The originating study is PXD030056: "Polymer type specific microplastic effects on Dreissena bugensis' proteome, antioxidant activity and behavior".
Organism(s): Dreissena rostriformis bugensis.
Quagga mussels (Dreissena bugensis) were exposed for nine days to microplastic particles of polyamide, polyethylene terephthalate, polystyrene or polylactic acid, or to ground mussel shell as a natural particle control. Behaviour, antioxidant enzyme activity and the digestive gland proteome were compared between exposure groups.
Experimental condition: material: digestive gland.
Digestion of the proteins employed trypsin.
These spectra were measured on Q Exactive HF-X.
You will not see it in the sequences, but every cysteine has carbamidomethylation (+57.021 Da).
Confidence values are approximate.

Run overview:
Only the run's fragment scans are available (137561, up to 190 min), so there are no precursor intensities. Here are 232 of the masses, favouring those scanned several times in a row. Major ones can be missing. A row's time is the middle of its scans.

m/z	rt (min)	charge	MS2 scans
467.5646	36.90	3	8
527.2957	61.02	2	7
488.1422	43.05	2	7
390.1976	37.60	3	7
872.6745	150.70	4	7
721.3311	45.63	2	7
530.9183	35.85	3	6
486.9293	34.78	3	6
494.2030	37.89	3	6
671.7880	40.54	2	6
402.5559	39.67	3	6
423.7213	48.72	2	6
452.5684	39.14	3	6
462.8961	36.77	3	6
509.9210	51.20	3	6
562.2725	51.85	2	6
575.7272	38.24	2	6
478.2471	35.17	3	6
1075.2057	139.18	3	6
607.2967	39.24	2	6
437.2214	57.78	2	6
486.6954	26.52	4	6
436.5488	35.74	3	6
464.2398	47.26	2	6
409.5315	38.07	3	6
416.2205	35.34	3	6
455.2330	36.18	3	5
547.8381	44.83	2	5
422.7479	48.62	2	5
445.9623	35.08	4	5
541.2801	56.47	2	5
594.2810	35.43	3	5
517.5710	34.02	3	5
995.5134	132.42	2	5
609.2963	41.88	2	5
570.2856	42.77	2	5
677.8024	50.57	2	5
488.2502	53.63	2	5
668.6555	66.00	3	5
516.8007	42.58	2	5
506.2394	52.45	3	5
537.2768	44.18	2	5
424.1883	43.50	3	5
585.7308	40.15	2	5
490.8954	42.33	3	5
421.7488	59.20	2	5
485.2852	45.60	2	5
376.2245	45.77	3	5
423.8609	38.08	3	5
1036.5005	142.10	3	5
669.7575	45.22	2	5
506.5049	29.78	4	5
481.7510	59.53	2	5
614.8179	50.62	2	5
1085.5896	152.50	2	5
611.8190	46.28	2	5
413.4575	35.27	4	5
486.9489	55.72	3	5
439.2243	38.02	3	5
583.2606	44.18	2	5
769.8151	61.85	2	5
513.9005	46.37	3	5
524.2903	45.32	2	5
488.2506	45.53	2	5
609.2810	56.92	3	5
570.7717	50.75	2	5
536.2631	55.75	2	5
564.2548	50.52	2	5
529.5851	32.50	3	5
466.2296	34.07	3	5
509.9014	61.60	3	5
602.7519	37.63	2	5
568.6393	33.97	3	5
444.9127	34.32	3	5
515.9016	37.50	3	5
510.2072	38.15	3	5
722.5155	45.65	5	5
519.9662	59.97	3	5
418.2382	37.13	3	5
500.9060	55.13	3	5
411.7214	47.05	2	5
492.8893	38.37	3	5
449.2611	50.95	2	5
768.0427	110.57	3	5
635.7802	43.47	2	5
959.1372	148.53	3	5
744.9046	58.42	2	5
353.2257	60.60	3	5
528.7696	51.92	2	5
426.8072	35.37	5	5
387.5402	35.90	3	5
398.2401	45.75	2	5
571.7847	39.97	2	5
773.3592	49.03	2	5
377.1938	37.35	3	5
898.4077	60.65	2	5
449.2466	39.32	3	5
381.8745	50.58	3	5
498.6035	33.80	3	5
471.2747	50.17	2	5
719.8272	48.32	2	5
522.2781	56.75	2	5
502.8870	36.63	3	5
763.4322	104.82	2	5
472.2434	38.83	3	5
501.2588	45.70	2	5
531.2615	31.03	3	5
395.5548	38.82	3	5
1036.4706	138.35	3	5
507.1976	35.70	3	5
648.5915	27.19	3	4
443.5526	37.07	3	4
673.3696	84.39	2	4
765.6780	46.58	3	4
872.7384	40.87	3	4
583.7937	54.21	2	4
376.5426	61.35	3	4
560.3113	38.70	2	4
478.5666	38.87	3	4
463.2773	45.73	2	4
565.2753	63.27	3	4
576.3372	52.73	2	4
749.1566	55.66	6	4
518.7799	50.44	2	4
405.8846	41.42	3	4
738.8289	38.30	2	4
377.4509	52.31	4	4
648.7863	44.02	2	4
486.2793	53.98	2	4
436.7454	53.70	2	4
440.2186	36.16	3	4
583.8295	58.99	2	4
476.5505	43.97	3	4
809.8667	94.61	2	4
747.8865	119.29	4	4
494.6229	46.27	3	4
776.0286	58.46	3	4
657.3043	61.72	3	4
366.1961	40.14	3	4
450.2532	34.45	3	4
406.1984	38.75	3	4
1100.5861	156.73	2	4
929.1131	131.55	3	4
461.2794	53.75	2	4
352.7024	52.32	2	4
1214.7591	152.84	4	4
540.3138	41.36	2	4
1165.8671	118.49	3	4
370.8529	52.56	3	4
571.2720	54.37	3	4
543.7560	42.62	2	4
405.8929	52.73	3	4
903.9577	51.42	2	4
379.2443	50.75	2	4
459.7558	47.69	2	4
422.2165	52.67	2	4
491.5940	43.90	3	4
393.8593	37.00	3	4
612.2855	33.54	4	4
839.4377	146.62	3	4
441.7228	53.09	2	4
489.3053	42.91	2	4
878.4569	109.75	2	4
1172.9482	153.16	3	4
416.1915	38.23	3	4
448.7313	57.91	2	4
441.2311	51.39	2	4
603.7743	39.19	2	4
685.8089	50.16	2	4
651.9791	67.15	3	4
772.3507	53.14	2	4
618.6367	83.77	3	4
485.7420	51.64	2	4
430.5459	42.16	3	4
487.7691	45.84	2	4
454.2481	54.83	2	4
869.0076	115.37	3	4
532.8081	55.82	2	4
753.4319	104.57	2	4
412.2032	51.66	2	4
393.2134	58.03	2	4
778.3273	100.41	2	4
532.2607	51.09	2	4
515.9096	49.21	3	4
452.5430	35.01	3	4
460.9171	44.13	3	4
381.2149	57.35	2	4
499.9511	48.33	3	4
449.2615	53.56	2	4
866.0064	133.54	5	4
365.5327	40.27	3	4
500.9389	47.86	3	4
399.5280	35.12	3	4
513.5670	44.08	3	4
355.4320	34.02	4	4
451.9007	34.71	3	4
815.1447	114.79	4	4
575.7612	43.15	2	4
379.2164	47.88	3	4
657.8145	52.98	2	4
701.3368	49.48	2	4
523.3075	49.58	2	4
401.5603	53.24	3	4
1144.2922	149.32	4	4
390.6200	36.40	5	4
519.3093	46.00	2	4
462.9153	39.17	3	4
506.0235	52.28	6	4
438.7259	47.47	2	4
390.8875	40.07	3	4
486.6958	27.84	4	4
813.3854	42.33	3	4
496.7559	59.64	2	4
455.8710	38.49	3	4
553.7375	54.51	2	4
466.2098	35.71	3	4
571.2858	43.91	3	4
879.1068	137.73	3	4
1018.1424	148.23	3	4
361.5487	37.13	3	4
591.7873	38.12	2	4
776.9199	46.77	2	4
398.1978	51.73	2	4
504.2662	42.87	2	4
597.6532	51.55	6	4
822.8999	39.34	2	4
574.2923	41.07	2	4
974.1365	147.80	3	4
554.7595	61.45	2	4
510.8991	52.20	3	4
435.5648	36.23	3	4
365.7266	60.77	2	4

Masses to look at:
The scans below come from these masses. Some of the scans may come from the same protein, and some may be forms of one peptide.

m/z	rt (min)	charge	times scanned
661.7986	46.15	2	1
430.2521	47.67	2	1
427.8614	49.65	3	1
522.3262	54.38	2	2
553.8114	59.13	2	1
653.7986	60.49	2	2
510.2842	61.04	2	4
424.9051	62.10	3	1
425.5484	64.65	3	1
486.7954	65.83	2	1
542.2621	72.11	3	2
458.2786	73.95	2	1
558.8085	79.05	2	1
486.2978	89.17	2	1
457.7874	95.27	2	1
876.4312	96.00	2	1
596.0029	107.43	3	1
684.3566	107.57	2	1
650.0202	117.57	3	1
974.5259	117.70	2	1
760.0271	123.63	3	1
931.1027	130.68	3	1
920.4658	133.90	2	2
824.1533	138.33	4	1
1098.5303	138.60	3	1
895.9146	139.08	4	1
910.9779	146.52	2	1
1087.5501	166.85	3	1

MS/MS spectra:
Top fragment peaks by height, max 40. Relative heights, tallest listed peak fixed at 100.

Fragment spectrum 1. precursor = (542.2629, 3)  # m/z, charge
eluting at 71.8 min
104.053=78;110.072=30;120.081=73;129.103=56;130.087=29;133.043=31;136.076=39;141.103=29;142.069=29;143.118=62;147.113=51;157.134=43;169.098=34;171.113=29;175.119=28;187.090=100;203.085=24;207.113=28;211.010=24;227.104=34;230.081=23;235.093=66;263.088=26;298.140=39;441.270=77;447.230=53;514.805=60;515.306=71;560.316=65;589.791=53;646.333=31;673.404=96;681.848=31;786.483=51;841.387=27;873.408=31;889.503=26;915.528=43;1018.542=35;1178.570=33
Suggested sequence: MMALCEESKEVGIK
Posterior probability: 0.90
Not ruled out: none in contention
Peak identities: 104.053 is imm. M, 129.103 is y1-H2O+, 130.087 is y1-NH3+, 133.043 is imm. C(cam), 147.113 is y1+, 235.093 is a2+, 263.088 is b2+, 589.791 is y10++, 646.333 is y11++, 681.848 is y12++, 889.503 is y8+, 1018.542 is y9+, 1178.570 is y10+

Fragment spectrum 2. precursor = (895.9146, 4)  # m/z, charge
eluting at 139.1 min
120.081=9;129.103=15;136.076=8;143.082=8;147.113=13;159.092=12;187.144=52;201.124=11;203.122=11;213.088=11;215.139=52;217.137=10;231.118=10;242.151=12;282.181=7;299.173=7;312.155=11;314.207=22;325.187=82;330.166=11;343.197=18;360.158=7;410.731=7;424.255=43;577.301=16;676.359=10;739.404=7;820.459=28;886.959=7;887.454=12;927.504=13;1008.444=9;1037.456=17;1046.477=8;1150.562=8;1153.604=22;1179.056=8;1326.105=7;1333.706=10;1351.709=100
Suggested sequence: TLVMLDEQGEQLDRIEEGMDQINADM[+15.9949]KDAEK
Posterior probability: 0.60
Not ruled out: other (confidence 0.40)
Peak identities: 129.103 is y1-H2O+, 147.113 is y1+, 187.144 is a2+, 215.139 is b2+, 299.173 is internal-INA, 314.207 is b3+, 330.166 is y3-NH3+, 360.158 is internal-MLD, 1008.444 is y26+++, 1037.456 is y9+, 1046.477 is y18-NH3++, 1326.105 is y23++

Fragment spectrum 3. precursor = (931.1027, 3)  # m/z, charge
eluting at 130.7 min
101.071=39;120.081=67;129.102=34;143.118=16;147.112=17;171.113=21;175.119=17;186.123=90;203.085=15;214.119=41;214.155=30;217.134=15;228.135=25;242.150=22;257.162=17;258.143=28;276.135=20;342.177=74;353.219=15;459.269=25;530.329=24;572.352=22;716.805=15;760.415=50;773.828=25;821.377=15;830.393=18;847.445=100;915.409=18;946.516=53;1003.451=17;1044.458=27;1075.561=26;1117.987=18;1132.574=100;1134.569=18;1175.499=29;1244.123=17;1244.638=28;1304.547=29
Suggested sequence: ITNDAREDEMEQNLGEVSGMLGNLR
Posterior probability: 0.99
Not ruled out: none in contention
Peak identities: 101.071 is imm. Q, 143.118 is internal-LG-CO, 171.113 is internal-LG, 175.119 is y1+, 228.135 is internal-NL, 459.269 is y4+, 572.352 is y5+, 716.805 is b12++, 760.415 is y7+, 773.828 is b13++, 847.445 is y8+, 915.409 is b8+, 946.516 is y9+, 1044.458 is b9+, 1075.561 is y10+, 1132.574 is y11+, 1175.499 is b10+, 1304.547 is b11+

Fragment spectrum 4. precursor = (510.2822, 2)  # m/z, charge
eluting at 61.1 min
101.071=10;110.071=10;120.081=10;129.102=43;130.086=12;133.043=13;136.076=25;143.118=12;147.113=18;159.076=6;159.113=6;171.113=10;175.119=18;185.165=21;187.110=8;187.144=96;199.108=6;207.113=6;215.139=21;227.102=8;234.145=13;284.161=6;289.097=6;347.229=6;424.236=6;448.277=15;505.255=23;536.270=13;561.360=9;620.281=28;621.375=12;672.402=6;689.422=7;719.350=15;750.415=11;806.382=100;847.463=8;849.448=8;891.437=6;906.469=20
Suggested sequence: LGCQITLSK
Posterior probability: 0.99
Not ruled out: none in contention
Peak identities: 101.071 is imm. Q, 129.102 is y1-H2O+, 130.086 is y1-NH3+, 133.043 is imm. C(cam), 143.118 is a2+, 147.113 is y1+, 171.113 is b2+, 234.145 is y2+, 347.229 is y3+, 448.277 is y4+, 561.360 is y5+, 689.422 is y6+, 849.448 is y7+, 906.469 is y8+

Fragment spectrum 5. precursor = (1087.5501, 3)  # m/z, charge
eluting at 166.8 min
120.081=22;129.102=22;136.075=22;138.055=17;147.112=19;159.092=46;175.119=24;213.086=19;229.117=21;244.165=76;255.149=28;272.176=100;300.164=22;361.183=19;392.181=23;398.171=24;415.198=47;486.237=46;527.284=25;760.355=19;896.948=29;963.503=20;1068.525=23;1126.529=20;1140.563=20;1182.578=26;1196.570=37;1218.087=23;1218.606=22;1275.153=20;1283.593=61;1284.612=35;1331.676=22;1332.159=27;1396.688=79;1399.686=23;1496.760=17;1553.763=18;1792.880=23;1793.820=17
Suggested sequence: WIDAINLALDNTQPAAGKDWIMTTFTEPK
Posterior probability: 0.90
Not ruled out: none in contention
Peak identities: 120.081 is imm. F, 129.102 is y1-H2O+, 147.112 is y1+, 159.092 is imm. W, 229.117 is y4-NH3++, 244.165 is y2+, 272.176 is a2+, 415.198 is b3+, 486.237 is b4+, 896.948 is y16++, 1068.525 is y19++, 1182.578 is y21++, 1218.087 is y22++, 1331.676 is y24++, 1496.760 is y12+, 1553.763 is y13+, 1792.880 is y16+

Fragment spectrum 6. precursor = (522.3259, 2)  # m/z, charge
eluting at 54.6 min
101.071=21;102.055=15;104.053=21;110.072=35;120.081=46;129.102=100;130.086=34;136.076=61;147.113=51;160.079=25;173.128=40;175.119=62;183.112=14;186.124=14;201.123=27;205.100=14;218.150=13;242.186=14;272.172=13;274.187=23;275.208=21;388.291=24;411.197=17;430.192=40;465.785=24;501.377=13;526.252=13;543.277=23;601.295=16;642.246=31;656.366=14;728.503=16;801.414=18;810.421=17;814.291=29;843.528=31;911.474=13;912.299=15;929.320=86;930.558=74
Suggested sequence: ISDNLILKK
Posterior probability: 0.99
Not ruled out: none in contention
Peak identities: 129.102 is y1-H2O+, 130.086 is y1-NH3+, 147.113 is y1+, 173.128 is a2+, 183.112 is b2-H2O+, 201.123 is b2+, 275.208 is y2+, 388.291 is y3+, 430.192 is b4+, 465.785 is y8++, 501.377 is y4+, 526.252 is b5-NH3+, 543.277 is b5+, 656.366 is b6+, 728.503 is y6+, 843.528 is y7+, 930.558 is y8+

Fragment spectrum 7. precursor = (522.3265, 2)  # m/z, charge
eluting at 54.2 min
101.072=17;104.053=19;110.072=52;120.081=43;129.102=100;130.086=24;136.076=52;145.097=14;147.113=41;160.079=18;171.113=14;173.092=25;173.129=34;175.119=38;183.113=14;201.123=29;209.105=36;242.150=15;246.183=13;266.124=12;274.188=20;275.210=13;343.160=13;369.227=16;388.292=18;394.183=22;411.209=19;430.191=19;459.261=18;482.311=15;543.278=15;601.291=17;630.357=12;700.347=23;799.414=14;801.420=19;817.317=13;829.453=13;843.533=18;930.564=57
The same precursor as scan 6 and at about the same time. Shared peaks include scan 6's b2+, b4+, b5+, y1+, y2+, y3+, y7+ and y8+.
Suggested sequence: ISDNLILKK
Posterior probability: 0.99
Not ruled out: none in contention
Peak identities: 129.102 is y1-H2O+, 130.086 is y1-NH3+, 147.113 is y1+, 173.129 is a2+, 183.113 is b2-H2O+, 201.123 is b2+, 275.210 is y2+, 343.160 is internal-DNL, 388.292 is y3+, 430.191 is b4+, 543.278 is b5+, 843.533 is y7+, 930.564 is y8+

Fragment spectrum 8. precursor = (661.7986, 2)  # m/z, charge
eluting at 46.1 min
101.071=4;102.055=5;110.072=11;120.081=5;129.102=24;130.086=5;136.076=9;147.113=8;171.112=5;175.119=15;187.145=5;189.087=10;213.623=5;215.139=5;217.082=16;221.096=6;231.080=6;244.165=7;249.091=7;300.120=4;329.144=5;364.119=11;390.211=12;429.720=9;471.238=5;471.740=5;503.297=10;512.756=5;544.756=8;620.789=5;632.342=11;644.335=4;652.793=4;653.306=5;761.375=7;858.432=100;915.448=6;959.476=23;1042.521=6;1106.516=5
Suggested sequence: SEM[+15.9949]TPEELSQR
Posterior probability: 0.99
Not ruled out: none in contention
Peak identities: 101.071 is imm. Q, 102.055 is imm. E, 175.119 is y1+, 189.087 is a2+, 217.082 is b2+, 221.096 is internal-M[+15.9949]T-CO, 231.080 is internal-M[+15.9949]T-H2O, 249.091 is internal-M[+15.9949]T, 300.120 is b3-CH4SO+, 364.119 is b3+, 390.211 is y3+, 429.720 is y7++, 471.238 is y8-H2O++, 471.740 is y8-H2O++ M+1, 503.297 is y4+, 544.756 is y9-H2O++, 632.342 is y5+, 652.793 is prec-H2O++, 761.375 is y6+, 858.432 is y7+, 959.476 is y8+, 1042.521 is y9-CH4SO+, 1106.516 is y9+

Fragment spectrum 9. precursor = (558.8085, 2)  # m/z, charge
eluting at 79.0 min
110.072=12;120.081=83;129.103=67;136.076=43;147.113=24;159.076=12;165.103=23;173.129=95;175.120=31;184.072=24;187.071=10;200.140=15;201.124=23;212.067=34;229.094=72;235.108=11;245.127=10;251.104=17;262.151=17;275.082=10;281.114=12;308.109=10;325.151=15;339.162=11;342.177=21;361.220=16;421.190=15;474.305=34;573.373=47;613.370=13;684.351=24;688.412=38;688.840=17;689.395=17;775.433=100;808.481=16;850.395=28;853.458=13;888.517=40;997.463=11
Suggested sequence: NNLSDVLVSR
Posterior probability: 0.90
Not ruled out: none in contention
Peak identities: 173.129 is internal-LS-CO, 175.120 is y1+, 201.124 is internal-LS, 212.067 is b2-NH3+, 229.094 is b2+, 245.127 is y2-NH3+, 262.151 is y2+, 325.151 is b3-NH3+, 342.177 is b3+, 361.220 is y3+, 474.305 is y4+, 573.373 is y5+, 775.433 is y7+, 888.517 is y8+

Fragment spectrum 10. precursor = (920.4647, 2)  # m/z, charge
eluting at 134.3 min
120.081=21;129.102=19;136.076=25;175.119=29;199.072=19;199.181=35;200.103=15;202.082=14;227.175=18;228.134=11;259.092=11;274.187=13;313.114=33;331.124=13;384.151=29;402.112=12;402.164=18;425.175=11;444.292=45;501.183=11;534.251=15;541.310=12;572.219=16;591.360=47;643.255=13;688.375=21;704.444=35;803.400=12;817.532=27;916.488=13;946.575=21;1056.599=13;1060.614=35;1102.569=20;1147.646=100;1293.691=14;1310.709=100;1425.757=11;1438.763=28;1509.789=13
Suggested sequence: GGSEAQYSNELLFGLVR
Posterior probability: 0.99
Not ruled out: none in contention
Peak identities: 120.081 is imm. F, 136.076 is imm. Y, 175.119 is y1+, 199.181 is internal-LL-CO, 200.103 is internal-AQ, 202.082 is b3+, 227.175 is internal-LL, 274.187 is y2+, 313.114 is b4-H2O+, 331.124 is b4+, 384.151 is b5-H2O+, 402.164 is b5+, 444.292 is y4+, 591.360 is y5+, 704.444 is y6+, 817.532 is y7+, 946.575 is y8+, 1060.614 is y9+, 1147.646 is y10+, 1293.691 is y11-NH3+, 1310.709 is y11+, 1438.763 is y12+

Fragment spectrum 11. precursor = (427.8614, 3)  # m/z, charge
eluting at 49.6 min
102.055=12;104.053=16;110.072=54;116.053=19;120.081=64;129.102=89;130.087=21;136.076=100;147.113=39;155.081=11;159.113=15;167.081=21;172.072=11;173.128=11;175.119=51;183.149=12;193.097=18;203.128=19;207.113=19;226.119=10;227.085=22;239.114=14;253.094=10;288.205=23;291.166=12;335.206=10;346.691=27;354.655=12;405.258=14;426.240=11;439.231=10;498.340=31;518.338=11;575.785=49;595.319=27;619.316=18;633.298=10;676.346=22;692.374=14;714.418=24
Suggested sequence: no reliable match

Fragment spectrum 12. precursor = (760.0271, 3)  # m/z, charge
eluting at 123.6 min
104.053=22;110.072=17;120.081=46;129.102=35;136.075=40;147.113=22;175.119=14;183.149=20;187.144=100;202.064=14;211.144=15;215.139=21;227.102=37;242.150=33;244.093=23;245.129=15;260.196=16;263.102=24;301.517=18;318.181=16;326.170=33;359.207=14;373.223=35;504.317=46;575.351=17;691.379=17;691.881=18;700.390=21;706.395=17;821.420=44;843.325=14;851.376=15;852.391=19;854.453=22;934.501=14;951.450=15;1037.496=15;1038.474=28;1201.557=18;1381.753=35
Suggested sequence: LQEPKEEEDDMLDMAPFLK
Posterior probability: 0.90
Not ruled out: none in contention
Peak identities: 104.053 is imm. M, 120.081 is imm. F, 129.102 is y1-H2O+, 147.113 is y1+, 242.150 is b2+, 260.196 is y2+, 504.317 is y4+, 575.351 is y5+, 706.395 is y6+, 821.420 is y7+, 934.501 is y8+

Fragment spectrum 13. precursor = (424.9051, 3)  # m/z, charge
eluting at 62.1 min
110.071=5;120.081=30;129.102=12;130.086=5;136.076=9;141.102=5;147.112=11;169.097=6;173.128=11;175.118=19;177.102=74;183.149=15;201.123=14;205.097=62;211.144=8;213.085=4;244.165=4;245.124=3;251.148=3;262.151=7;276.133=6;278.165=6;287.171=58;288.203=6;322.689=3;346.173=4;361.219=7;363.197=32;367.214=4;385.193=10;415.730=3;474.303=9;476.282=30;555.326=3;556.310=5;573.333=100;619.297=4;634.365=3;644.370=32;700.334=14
Against scan 9, this peptide measures about 156.09 Da heavier. The peaks in common include that scan's y1+, y2+, y3+ and y4+. Moved by the same mass: scan 9's b2+ to 385.193 (b3+ here).
Suggested sequence: RNNLSDVLVSR
Posterior probability: 0.90
Not ruled out: none in contention
Peak identities: 175.118 is y1+, 245.124 is y2-NH3+, 262.151 is y2+, 361.219 is y3+, 385.193 is b3+, 474.303 is y4+, 700.334 is b6+

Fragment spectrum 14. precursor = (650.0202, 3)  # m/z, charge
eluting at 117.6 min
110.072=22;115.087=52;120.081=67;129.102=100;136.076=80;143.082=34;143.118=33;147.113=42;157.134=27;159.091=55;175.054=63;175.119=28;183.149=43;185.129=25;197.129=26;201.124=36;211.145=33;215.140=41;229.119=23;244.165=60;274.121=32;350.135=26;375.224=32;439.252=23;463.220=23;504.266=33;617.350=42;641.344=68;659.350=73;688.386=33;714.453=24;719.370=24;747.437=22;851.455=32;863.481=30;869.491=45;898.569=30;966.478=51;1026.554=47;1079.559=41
Suggested sequence: KNFPATPILDYAIEVEK
Posterior probability: 0.99
Not ruled out: none in contention
Peak identities: 120.081 is imm. F, 129.102 is y1-H2O+, 136.076 is imm. Y, 147.113 is y1+, 350.135 is internal-DYA, 375.224 is y3+, 439.252 is internal-PILD, 463.220 is internal-LDYA, 504.266 is y4+, 617.350 is y5+, 641.344 is b6-H2O+, 659.350 is b6+, 688.386 is y6+, 851.455 is y7+, 869.491 is b8+, 966.478 is y8+, 1079.559 is y9+

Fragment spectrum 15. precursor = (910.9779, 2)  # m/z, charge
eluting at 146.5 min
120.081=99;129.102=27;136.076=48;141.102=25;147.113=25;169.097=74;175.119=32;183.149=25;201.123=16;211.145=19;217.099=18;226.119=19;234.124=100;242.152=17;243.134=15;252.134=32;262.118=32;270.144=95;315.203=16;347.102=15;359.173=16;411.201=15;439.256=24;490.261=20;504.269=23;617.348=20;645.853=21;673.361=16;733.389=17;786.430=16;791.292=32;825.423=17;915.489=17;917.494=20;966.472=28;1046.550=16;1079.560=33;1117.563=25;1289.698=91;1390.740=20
Suggested sequence: NFPATPILDYAIEVEK as its M+1 isotope
Posterior probability: 0.99
Not ruled out: none in contention
Peak identities: 120.081 is imm. F, 129.102 is y1-H2O+, 136.076 is imm. Y, 141.102 is internal-PA-CO, 147.113 is y1+, 169.097 is internal-PA, 183.149 is internal-PI-CO, 211.145 is internal-PI, 234.124 is a2+, 243.134 is internal-IE, 252.134 is internal-PAT-H2O, 262.118 is b2+, 270.144 is internal-PAT, 359.173 is b3+, 439.256 is internal-PILD, 504.269 is y4+, 617.348 is y5+, 966.472 is y8+, 1079.560 is y9+, 1289.698 is y11+, 1390.740 is y12+

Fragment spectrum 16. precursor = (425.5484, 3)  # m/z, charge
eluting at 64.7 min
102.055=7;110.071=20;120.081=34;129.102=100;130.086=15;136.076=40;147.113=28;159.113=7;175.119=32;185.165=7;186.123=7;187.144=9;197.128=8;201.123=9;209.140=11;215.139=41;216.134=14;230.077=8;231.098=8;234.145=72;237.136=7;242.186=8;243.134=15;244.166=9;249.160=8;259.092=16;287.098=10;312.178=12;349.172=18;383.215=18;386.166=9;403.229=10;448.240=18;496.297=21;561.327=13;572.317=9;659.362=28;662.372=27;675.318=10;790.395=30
Suggested sequence: VGDNVMYLAHR
Posterior probability: 0.99
Not ruled out: none in contention
Peak identities: 110.071 is imm. H, 129.102 is a2+, 136.076 is imm. Y, 175.119 is y1+, 230.077 is internal-DN, 287.098 is internal-GDN, 312.178 is y2+, 383.215 is y3+, 386.166 is b4+, 496.297 is y4+, 659.362 is y5+, 790.395 is y6+

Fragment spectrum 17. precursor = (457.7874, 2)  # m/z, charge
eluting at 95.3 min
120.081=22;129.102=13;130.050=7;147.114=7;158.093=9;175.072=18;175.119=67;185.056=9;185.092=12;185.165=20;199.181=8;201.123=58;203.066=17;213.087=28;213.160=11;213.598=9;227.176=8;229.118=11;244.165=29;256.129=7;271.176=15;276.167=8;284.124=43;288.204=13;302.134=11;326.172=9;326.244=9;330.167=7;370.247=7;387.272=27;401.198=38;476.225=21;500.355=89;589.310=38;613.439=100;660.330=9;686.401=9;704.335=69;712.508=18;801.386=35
Suggested sequence: DSVIIVLR
Posterior probability: 0.99
Not ruled out: none in contention
Peak identities: 158.093 is y1-NH3+, 175.072 is a2+, 175.119 is y1+, 185.056 is b2-H2O+, 185.165 is internal-VI-CO, 199.181 is internal-II-CO, 203.066 is b2+, 213.160 is internal-VI, 227.176 is internal-II, 271.176 is y2-NH3+, 284.124 is b3-H2O+, 288.204 is y2+, 302.134 is b3+, 326.244 is internal-VII, 370.247 is y3-NH3+, 387.272 is y3+, 500.355 is y4+, 613.439 is y5+, 712.508 is y6+

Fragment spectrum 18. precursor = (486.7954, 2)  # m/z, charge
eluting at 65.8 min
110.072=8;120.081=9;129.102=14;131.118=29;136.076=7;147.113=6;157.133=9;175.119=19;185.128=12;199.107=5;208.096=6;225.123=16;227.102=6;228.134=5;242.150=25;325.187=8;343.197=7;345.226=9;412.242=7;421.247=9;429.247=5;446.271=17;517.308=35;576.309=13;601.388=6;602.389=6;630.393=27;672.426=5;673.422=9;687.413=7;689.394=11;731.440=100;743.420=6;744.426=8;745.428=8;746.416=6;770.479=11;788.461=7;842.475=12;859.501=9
Suggested sequence: LQTLATGLR
Posterior probability: 0.99
Not ruled out: none in contention
Peak identities: 157.133 is internal-LA-CO, 175.119 is y1+, 185.128 is internal-LA, 225.123 is b2-NH3+, 242.150 is b2+, 325.187 is b3-H2O+, 343.197 is b3+, 345.226 is y3+, 421.247 is y8-H2O++, 429.247 is y4-NH3+, 446.271 is y4+, 517.308 is y5+, 630.393 is y6+, 731.440 is y7+, 842.475 is y8-NH3+, 859.501 is y8+

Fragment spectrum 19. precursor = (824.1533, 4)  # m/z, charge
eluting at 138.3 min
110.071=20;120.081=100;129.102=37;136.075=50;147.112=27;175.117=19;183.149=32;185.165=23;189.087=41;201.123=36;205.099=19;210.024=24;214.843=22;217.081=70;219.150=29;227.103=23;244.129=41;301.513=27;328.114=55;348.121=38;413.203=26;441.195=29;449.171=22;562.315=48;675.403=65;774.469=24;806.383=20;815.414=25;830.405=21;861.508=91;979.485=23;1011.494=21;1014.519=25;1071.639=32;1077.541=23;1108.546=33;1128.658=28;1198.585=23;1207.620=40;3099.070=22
Suggested sequence: SEMTPEELSQREQEEFNTGPLSVLTQSVK
Posterior probability: 0.90
Not ruled out: none in contention
Peak identities: 120.081 is imm. F, 129.102 is y1-H2O+, 147.112 is y1+, 189.087 is a2+, 201.123 is internal-LS, 217.081 is b2+, 227.103 is internal-PE, 348.121 is b3+, 449.171 is b4+, 562.315 is y5+, 675.403 is y6+, 774.469 is y7+, 861.508 is y8+, 1071.639 is y10+, 1128.658 is y11+

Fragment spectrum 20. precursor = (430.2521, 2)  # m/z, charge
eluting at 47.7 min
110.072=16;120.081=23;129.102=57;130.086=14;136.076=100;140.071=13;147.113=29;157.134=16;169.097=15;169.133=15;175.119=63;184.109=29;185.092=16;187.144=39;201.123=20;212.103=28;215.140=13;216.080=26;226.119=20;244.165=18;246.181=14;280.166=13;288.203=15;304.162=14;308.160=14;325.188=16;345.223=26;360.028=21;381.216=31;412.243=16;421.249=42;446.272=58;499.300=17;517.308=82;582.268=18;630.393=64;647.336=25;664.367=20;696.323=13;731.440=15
Against scan 18, the neutral mass is about 113.09 Da lighter. The peaks in common include scan 18's y1+, y3+, y4+, y5+, y6+ and y7+.
Suggested sequence: QTLATGLR
Posterior probability: 0.99
Not ruled out: none in contention
Peak identities: 175.119 is y1+, 212.103 is b2-H2O+, 288.203 is y2+, 325.188 is b3-H2O+, 345.223 is y3+, 421.249 is prec-H2O++, 446.272 is y4+, 499.300 is y5-H2O+, 517.308 is y5+, 630.393 is y6+, 731.440 is y7+

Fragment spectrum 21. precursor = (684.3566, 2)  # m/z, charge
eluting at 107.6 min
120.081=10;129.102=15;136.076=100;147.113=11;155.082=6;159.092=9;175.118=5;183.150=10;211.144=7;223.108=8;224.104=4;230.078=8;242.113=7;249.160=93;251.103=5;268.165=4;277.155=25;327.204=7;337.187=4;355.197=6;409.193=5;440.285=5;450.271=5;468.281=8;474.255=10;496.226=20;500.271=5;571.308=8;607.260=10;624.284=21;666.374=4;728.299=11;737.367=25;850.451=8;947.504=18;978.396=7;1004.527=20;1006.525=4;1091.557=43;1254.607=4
Suggested sequence: LYSGPLLQSMMK
Posterior probability: 0.99
Not ruled out: none in contention
Peak identities: 129.102 is y1-H2O+, 136.076 is imm. Y, 147.113 is y1+, 155.082 is internal-GP, 183.150 is internal-PL-CO, 211.144 is internal-PL, 223.108 is internal-YS-CO, 224.104 is internal-SGP-H2O, 242.113 is internal-SGP, 249.160 is a2+, 251.103 is internal-YS, 268.165 is internal-GPL, 277.155 is b2+, 355.197 is internal-SGPL, 409.193 is y3+, 474.255 is y8++, 496.226 is y4+, 607.260 is y5-NH3+, 624.284 is y5+, 737.367 is y6+, 850.451 is y7+, 947.504 is y8+, 1004.527 is y9+, 1091.557 is y10+

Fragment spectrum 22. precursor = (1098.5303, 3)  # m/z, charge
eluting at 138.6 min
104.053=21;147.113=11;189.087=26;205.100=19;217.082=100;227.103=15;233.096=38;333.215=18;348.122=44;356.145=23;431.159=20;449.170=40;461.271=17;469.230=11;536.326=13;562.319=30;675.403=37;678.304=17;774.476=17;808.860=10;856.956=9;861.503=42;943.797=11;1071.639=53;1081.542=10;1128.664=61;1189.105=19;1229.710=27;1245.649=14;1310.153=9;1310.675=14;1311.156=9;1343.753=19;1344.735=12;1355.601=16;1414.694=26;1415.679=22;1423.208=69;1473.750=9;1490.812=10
Same neutral mass as scan 19, in a different charge state and at about the same time. Recurring here: scan 19's b4+, y1+, y5+, y6+, y7+, y8+, y10+ and y11+.
Suggested sequence: SEMTPEELSQREQEEFNTGPLSVLTQSVK
Posterior probability: 0.99
Not ruled out: none in contention
Peak identities: 104.053 is imm. M, 147.113 is y1+, 189.087 is a2+, 205.100 is internal-MT-CO, 217.082 is b2+, 227.103 is internal-PE, 233.096 is internal-MT, 333.215 is y3+, 348.122 is b3+, 356.145 is internal-PEE, 431.159 is b4-H2O+, 449.170 is b4+, 461.271 is y4+, 469.230 is internal-PEEL, 536.326 is y10++, 562.319 is y5+, 675.403 is y6+, 774.476 is y7+, 861.503 is y8+, 1071.639 is y10+, 1128.664 is y11+, 1189.105 is y21++, 1229.710 is y12+, 1245.649 is y22++, 1343.753 is y13+, 1414.694 is y25-NH3++, 1423.208 is y25++, 1473.750 is y26++, 1490.812 is y14+

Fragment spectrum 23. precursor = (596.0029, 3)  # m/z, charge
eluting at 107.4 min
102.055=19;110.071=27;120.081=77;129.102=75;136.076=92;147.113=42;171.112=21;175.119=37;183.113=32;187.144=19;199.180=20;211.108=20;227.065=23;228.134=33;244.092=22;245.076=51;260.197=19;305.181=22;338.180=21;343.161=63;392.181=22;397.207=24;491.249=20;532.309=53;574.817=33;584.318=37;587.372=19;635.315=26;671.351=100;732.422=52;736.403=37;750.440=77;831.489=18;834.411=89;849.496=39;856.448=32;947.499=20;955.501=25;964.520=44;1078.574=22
Suggested sequence: AKGEILDEVVSLGAVSAK
Posterior probability: 0.90
Not ruled out: none in contention
Peak identities: 102.055 is imm. E, 120.081 is b3-H2O++, 129.102 is y1-H2O+, 147.113 is y1+, 183.113 is b2-NH3+, 228.134 is internal-GAV, 305.181 is y3+, 532.309 is y6+, 732.422 is y8+, 831.489 is y9+, 856.448 is b8+, 955.501 is b9+

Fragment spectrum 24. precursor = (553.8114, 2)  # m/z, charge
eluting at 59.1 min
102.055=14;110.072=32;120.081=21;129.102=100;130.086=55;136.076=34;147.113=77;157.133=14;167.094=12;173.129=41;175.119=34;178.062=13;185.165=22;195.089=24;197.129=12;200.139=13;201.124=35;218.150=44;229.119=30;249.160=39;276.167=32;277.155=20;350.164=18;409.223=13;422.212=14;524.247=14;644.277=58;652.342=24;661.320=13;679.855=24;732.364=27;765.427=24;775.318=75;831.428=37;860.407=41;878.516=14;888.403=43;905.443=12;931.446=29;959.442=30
Suggested sequence: VEILKDYAR
Posterior probability: 0.99
Not ruled out: none in contention
Peak identities: 102.055 is imm. E, 136.076 is imm. Y, 175.119 is y1+, 201.124 is a2+, 229.119 is b2+, 409.223 is y3+, 524.247 is y4+, 652.342 is y5+, 765.427 is y6+, 878.516 is y7+

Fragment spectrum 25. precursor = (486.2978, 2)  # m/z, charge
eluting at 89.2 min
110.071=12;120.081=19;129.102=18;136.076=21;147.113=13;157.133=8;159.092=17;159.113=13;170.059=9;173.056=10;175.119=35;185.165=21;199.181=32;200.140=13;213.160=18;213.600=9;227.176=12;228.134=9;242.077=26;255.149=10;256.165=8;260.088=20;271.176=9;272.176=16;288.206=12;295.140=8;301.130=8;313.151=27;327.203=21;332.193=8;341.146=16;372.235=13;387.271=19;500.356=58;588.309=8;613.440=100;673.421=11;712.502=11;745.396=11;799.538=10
Compared with scan 17, this peptide measures about 57.02 Da heavier. Recurring here: scan 17's y1+, y2+, y3+, y4+, y5+ and y6+. Moved by the same mass: scan 17's b2+ to 260.088 (b3+ here).
Suggested sequence: GDSVIIVLR
Posterior probability: 0.99
Not ruled out: none in contention
Peak identities: 173.056 is b2+, 175.119 is y1+, 185.165 is internal-VI-CO, 199.181 is internal-II-CO, 213.160 is internal-VI, 227.176 is internal-II, 242.077 is b3-H2O+, 260.088 is b3+, 271.176 is y2-NH3+, 288.206 is y2+, 341.146 is b4-H2O+, 387.271 is y3+, 500.356 is y4+, 613.440 is y5+, 712.502 is y6+, 799.538 is y7+

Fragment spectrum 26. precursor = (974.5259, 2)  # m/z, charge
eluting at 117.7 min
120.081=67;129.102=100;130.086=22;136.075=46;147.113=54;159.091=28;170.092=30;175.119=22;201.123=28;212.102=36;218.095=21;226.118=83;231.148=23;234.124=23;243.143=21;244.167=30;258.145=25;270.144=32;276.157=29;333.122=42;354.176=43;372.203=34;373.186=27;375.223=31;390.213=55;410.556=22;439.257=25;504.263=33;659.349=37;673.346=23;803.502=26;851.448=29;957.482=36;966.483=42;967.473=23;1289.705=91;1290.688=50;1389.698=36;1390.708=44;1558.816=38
The same neutral mass as scan 14, in a different charge state and at about the same time. Recurring here: scan 14's b6+, y1+, y3+, y4+, y7+ and y8+.
Suggested sequence: KNFPATPILDYAIEVEK
Posterior probability: 0.99
Not ruled out: none in contention
Peak identities: 120.081 is imm. F, 129.102 is y1-H2O+, 130.086 is y1-NH3+, 136.075 is imm. Y, 147.113 is y1+, 226.118 is b2-NH3+, 243.143 is b2+, 258.145 is y2-H2O+, 270.144 is internal-PAT, 276.157 is y2+, 372.203 is b3-H2O+, 373.186 is b3-NH3+, 375.223 is y3+, 390.213 is b3+, 504.263 is y4+, 659.349 is b6+, 851.448 is y7+, 966.483 is y8+, 1289.705 is y11+, 1558.816 is y14+

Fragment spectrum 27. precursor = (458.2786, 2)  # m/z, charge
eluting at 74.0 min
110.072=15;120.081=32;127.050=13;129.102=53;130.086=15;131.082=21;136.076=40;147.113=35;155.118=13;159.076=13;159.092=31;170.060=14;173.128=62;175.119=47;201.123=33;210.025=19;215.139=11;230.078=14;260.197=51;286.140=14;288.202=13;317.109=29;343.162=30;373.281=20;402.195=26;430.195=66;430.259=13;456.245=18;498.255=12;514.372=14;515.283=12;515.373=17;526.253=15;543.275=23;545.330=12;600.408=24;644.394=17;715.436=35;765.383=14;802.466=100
Compared with scan 6, the neutral mass is about 128.09 Da lighter. Recurring here: that scan's b2+, b4+, b5+ and y1+. Moved by the same mass: that scan's y3+ to 260.197 (y2+ here), y4+ to 373.281 (y3+ here), y6+ to 600.408 (y5+ here), y7+ to 715.436 (y6+ here), y8+ to 802.466 (y7+ here).
Suggested sequence: ISDNLILK
Posterior probability: 0.99
Not ruled out: none in contention
Peak identities: 129.102 is y1-H2O+, 130.086 is y1-NH3+, 147.113 is y1+, 173.128 is a2+, 201.123 is b2+, 230.078 is internal-DN, 260.197 is y2+, 317.109 is internal-SDN, 343.162 is internal-DNL, 373.281 is y3+, 402.195 is a4+, 430.195 is b4+, 456.245 is internal-DNLI, 515.283 is a5+, 526.253 is b5-NH3+, 543.275 is b5+, 600.408 is y5+, 715.436 is y6+, 802.466 is y7+

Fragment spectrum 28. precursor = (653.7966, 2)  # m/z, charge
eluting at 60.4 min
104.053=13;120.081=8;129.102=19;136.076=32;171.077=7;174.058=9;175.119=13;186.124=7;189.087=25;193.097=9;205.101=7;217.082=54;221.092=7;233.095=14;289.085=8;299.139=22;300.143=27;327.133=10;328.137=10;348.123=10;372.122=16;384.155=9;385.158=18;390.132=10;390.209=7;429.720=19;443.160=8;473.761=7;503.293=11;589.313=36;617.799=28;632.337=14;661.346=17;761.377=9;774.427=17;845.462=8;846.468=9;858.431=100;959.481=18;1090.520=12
Compared with scan 8, this peptide measures about 16.00 Da lighter. Recurring here: scan 8's y1+, y3+, y4+, y5+, y6+, y7+, y7++ and y8+. Moved by the same mass: scan 8's b3+ to 348.123, y9+ to 1090.520.
Suggested sequence: SEMTPEELSQR
Posterior probability: 0.90
Not ruled out: none in contention
Peak identities: 104.053 is imm. M, 175.119 is y1+, 189.087 is a2+, 205.101 is internal-MT-CO, 217.082 is b2+, 233.095 is internal-MT, 348.123 is b3+, 390.209 is y3+, 429.720 is y7++, 503.293 is y4+, 632.337 is y5+, 761.377 is y6+, 858.431 is y7+, 959.481 is y8+, 1090.520 is y9+

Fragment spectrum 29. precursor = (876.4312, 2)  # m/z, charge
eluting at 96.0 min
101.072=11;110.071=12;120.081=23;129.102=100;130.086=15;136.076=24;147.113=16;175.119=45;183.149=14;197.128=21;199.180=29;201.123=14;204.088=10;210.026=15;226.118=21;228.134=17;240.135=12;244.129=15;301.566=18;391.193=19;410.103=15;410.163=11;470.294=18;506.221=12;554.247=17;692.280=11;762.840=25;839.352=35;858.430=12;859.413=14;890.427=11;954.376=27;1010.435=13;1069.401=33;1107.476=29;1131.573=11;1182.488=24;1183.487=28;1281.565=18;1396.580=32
Suggested sequence: IIKDVLDDFGEDTDR as its M+1 isotope
Posterior probability: 0.99
Not ruled out: none in contention
Peak identities: 120.081 is imm. F, 175.119 is y1+, 199.180 is a2+, 244.129 is internal-KD, 391.193 is y3+, 470.294 is b4+, 506.221 is y4+, 692.280 is y6+, 762.840 is y13++, 839.352 is y7+, 954.376 is y8+, 1069.401 is y9+, 1182.488 is y10+, 1183.487 is y10+ M+1, 1281.565 is y11+, 1396.580 is y12+

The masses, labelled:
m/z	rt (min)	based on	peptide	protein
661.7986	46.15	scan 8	SEM[+15.9949]TPEELSQR	Small nuclear ribonucleoprotein Sm D2 (A0A9D4L5L1)
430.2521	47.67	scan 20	QTLATGLR	Delta-1-pyrroline-5-carboxylate synthase (A0A9D4EWJ9)
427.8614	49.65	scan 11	unassigned	-
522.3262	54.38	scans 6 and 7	ISDNLILKK	Delta-1-pyrroline-5-carboxylate synthase (A0A9D4EWJ9)
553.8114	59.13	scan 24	VEILKDYAR	Uncharacterized protein (A0A9D3Y0W9)
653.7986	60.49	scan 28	SEMTPEELSQR	Small nuclear ribonucleoprotein Sm D2 (A0A9D4L5L1)
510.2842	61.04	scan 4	LGCQITLSK	2Fe-2S ferredoxin-type domain-containing protein (A0A9D3Y6B3)
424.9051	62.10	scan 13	RNNLSDVLVSR	Delta-1-pyrroline-5-carboxylate synthase (A0A9D4EWJ9)
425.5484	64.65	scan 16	VGDNVMYLAHR	2Fe-2S ferredoxin-type domain-containing protein (A0A9D3Y6B3)
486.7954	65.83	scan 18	LQTLATGLR	Delta-1-pyrroline-5-carboxylate synthase (A0A9D4EWJ9)
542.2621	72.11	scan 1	MMALCEESKEVGIK	Synaptosomal-associated protein (A0A9D4LK13)
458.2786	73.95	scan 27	ISDNLILK	Delta-1-pyrroline-5-carboxylate synthase (A0A9D4EWJ9)
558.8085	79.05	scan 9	NNLSDVLVSR	Delta-1-pyrroline-5-carboxylate synthase (A0A9D4EWJ9)
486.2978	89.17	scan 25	GDSVIIVLR	Small nuclear ribonucleoprotein Sm D2 (A0A9D4L5L1)
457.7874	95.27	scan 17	DSVIIVLR	Small nuclear ribonucleoprotein Sm D2 (A0A9D4L5L1)
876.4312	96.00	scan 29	IIKDVLDDFGEDTDR as its M+1 isotope	Dynamin-like GTPase OPA1, mitochondrial (A0A9D4H466)
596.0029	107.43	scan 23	AKGEILDEVVSLGAVSAK	Dynamin-like GTPase OPA1, mitochondrial (A0A9D4H466)
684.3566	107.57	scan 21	LYSGPLLQSMMK	Delta-1-pyrroline-5-carboxylate synthase (A0A9D4EWJ9)
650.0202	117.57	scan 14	KNFPATPILDYAIEVEK	Uncharacterized protein (A0A9D3Y0W9)
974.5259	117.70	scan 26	KNFPATPILDYAIEVEK	Uncharacterized protein (A0A9D3Y0W9)
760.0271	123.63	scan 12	LQEPKEEEDDMLDMAPFLK	2Fe-2S ferredoxin-type domain-containing protein (A0A9D3Y6B3)
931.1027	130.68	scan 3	ITNDAREDEMEQNLGEVSGMLGNLR	Synaptosomal-associated protein (A0A9D4LK13)
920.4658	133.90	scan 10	GGSEAQYSNELLFGLVR	Delta-1-pyrroline-5-carboxylate synthase (A0A9D4EWJ9)
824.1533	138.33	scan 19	SEMTPEELSQREQEEFNTGPLSVLTQSVK	Small nuclear ribonucleoprotein Sm D2 (A0A9D4L5L1)
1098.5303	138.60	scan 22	SEMTPEELSQREQEEFNTGPLSVLTQSVK	Small nuclear ribonucleoprotein Sm D2 (A0A9D4L5L1)
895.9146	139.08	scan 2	TLVMLDEQGEQLDRIEEGMDQINADM[+15.9949]KDAEK (uncertain)	Synaptosomal-associated protein (A0A9D4LK13), if the peptide is right
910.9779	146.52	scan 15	NFPATPILDYAIEVEK as its M+1 isotope	Uncharacterized protein (A0A9D3Y0W9)
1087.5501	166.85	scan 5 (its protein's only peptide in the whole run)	WIDAINLALDNTQPAAGKDWIMTTFTEPK	Guanine nucleotide exchange factor VAV2 (A0A9D4F6F7) (rests on one peptide)

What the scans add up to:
- Scans 1 and 3: 2 peptides of Synaptosomal-associated protein (DPMN_102075, A0A9D4LK13, Dreissena polymorpha). These scans cover residues 29-42 and 138-162 of its 207 residues. Scan 2 may belong here too.
- Scans 4, 12 and 16: 3 peptides of 2Fe-2S ferredoxin-type domain-containing protein (DPMN_082119, A0A9D3Y6B3, Dreissena polymorpha). These scans cover residues 74-84, 114-132 and 137-145 of its 171 residues.
- Scans 6, 7, 9, 10, 13, 18, 20, 21 and 27: 8 peptides of Delta-1-pyrroline-5-carboxylate synthase (DPMN_165138, A0A9D4EWJ9, Dreissena polymorpha). These scans cover residues 439-449, 457-465, 484-492, 529-545 and 668-679 of its 810 residues.
- Scans 8, 17, 19, 22, 25 and 28: 4 peptides of Small nuclear ribonucleoprotein Sm D2 (DPMN_094734, A0A9D4L5L1, Dreissena polymorpha). These scans cover residues 10-38 and 104-112 of its 119 residues.
- Scans 14, 15, 24 and 26: 3 peptides of Uncharacterized protein (DPMN_191340, A0A9D3Y0W9, Dreissena polymorpha). These scans cover residues 131-156 of its 170 residues.
- Scans 23 and 29: 2 peptides of Dynamin-like GTPase OPA1, mitochondrial (DPMN_131210, A0A9D4H466, Dreissena polymorpha). These scans cover residues 659-676 and 973-987 of its 1024 residues.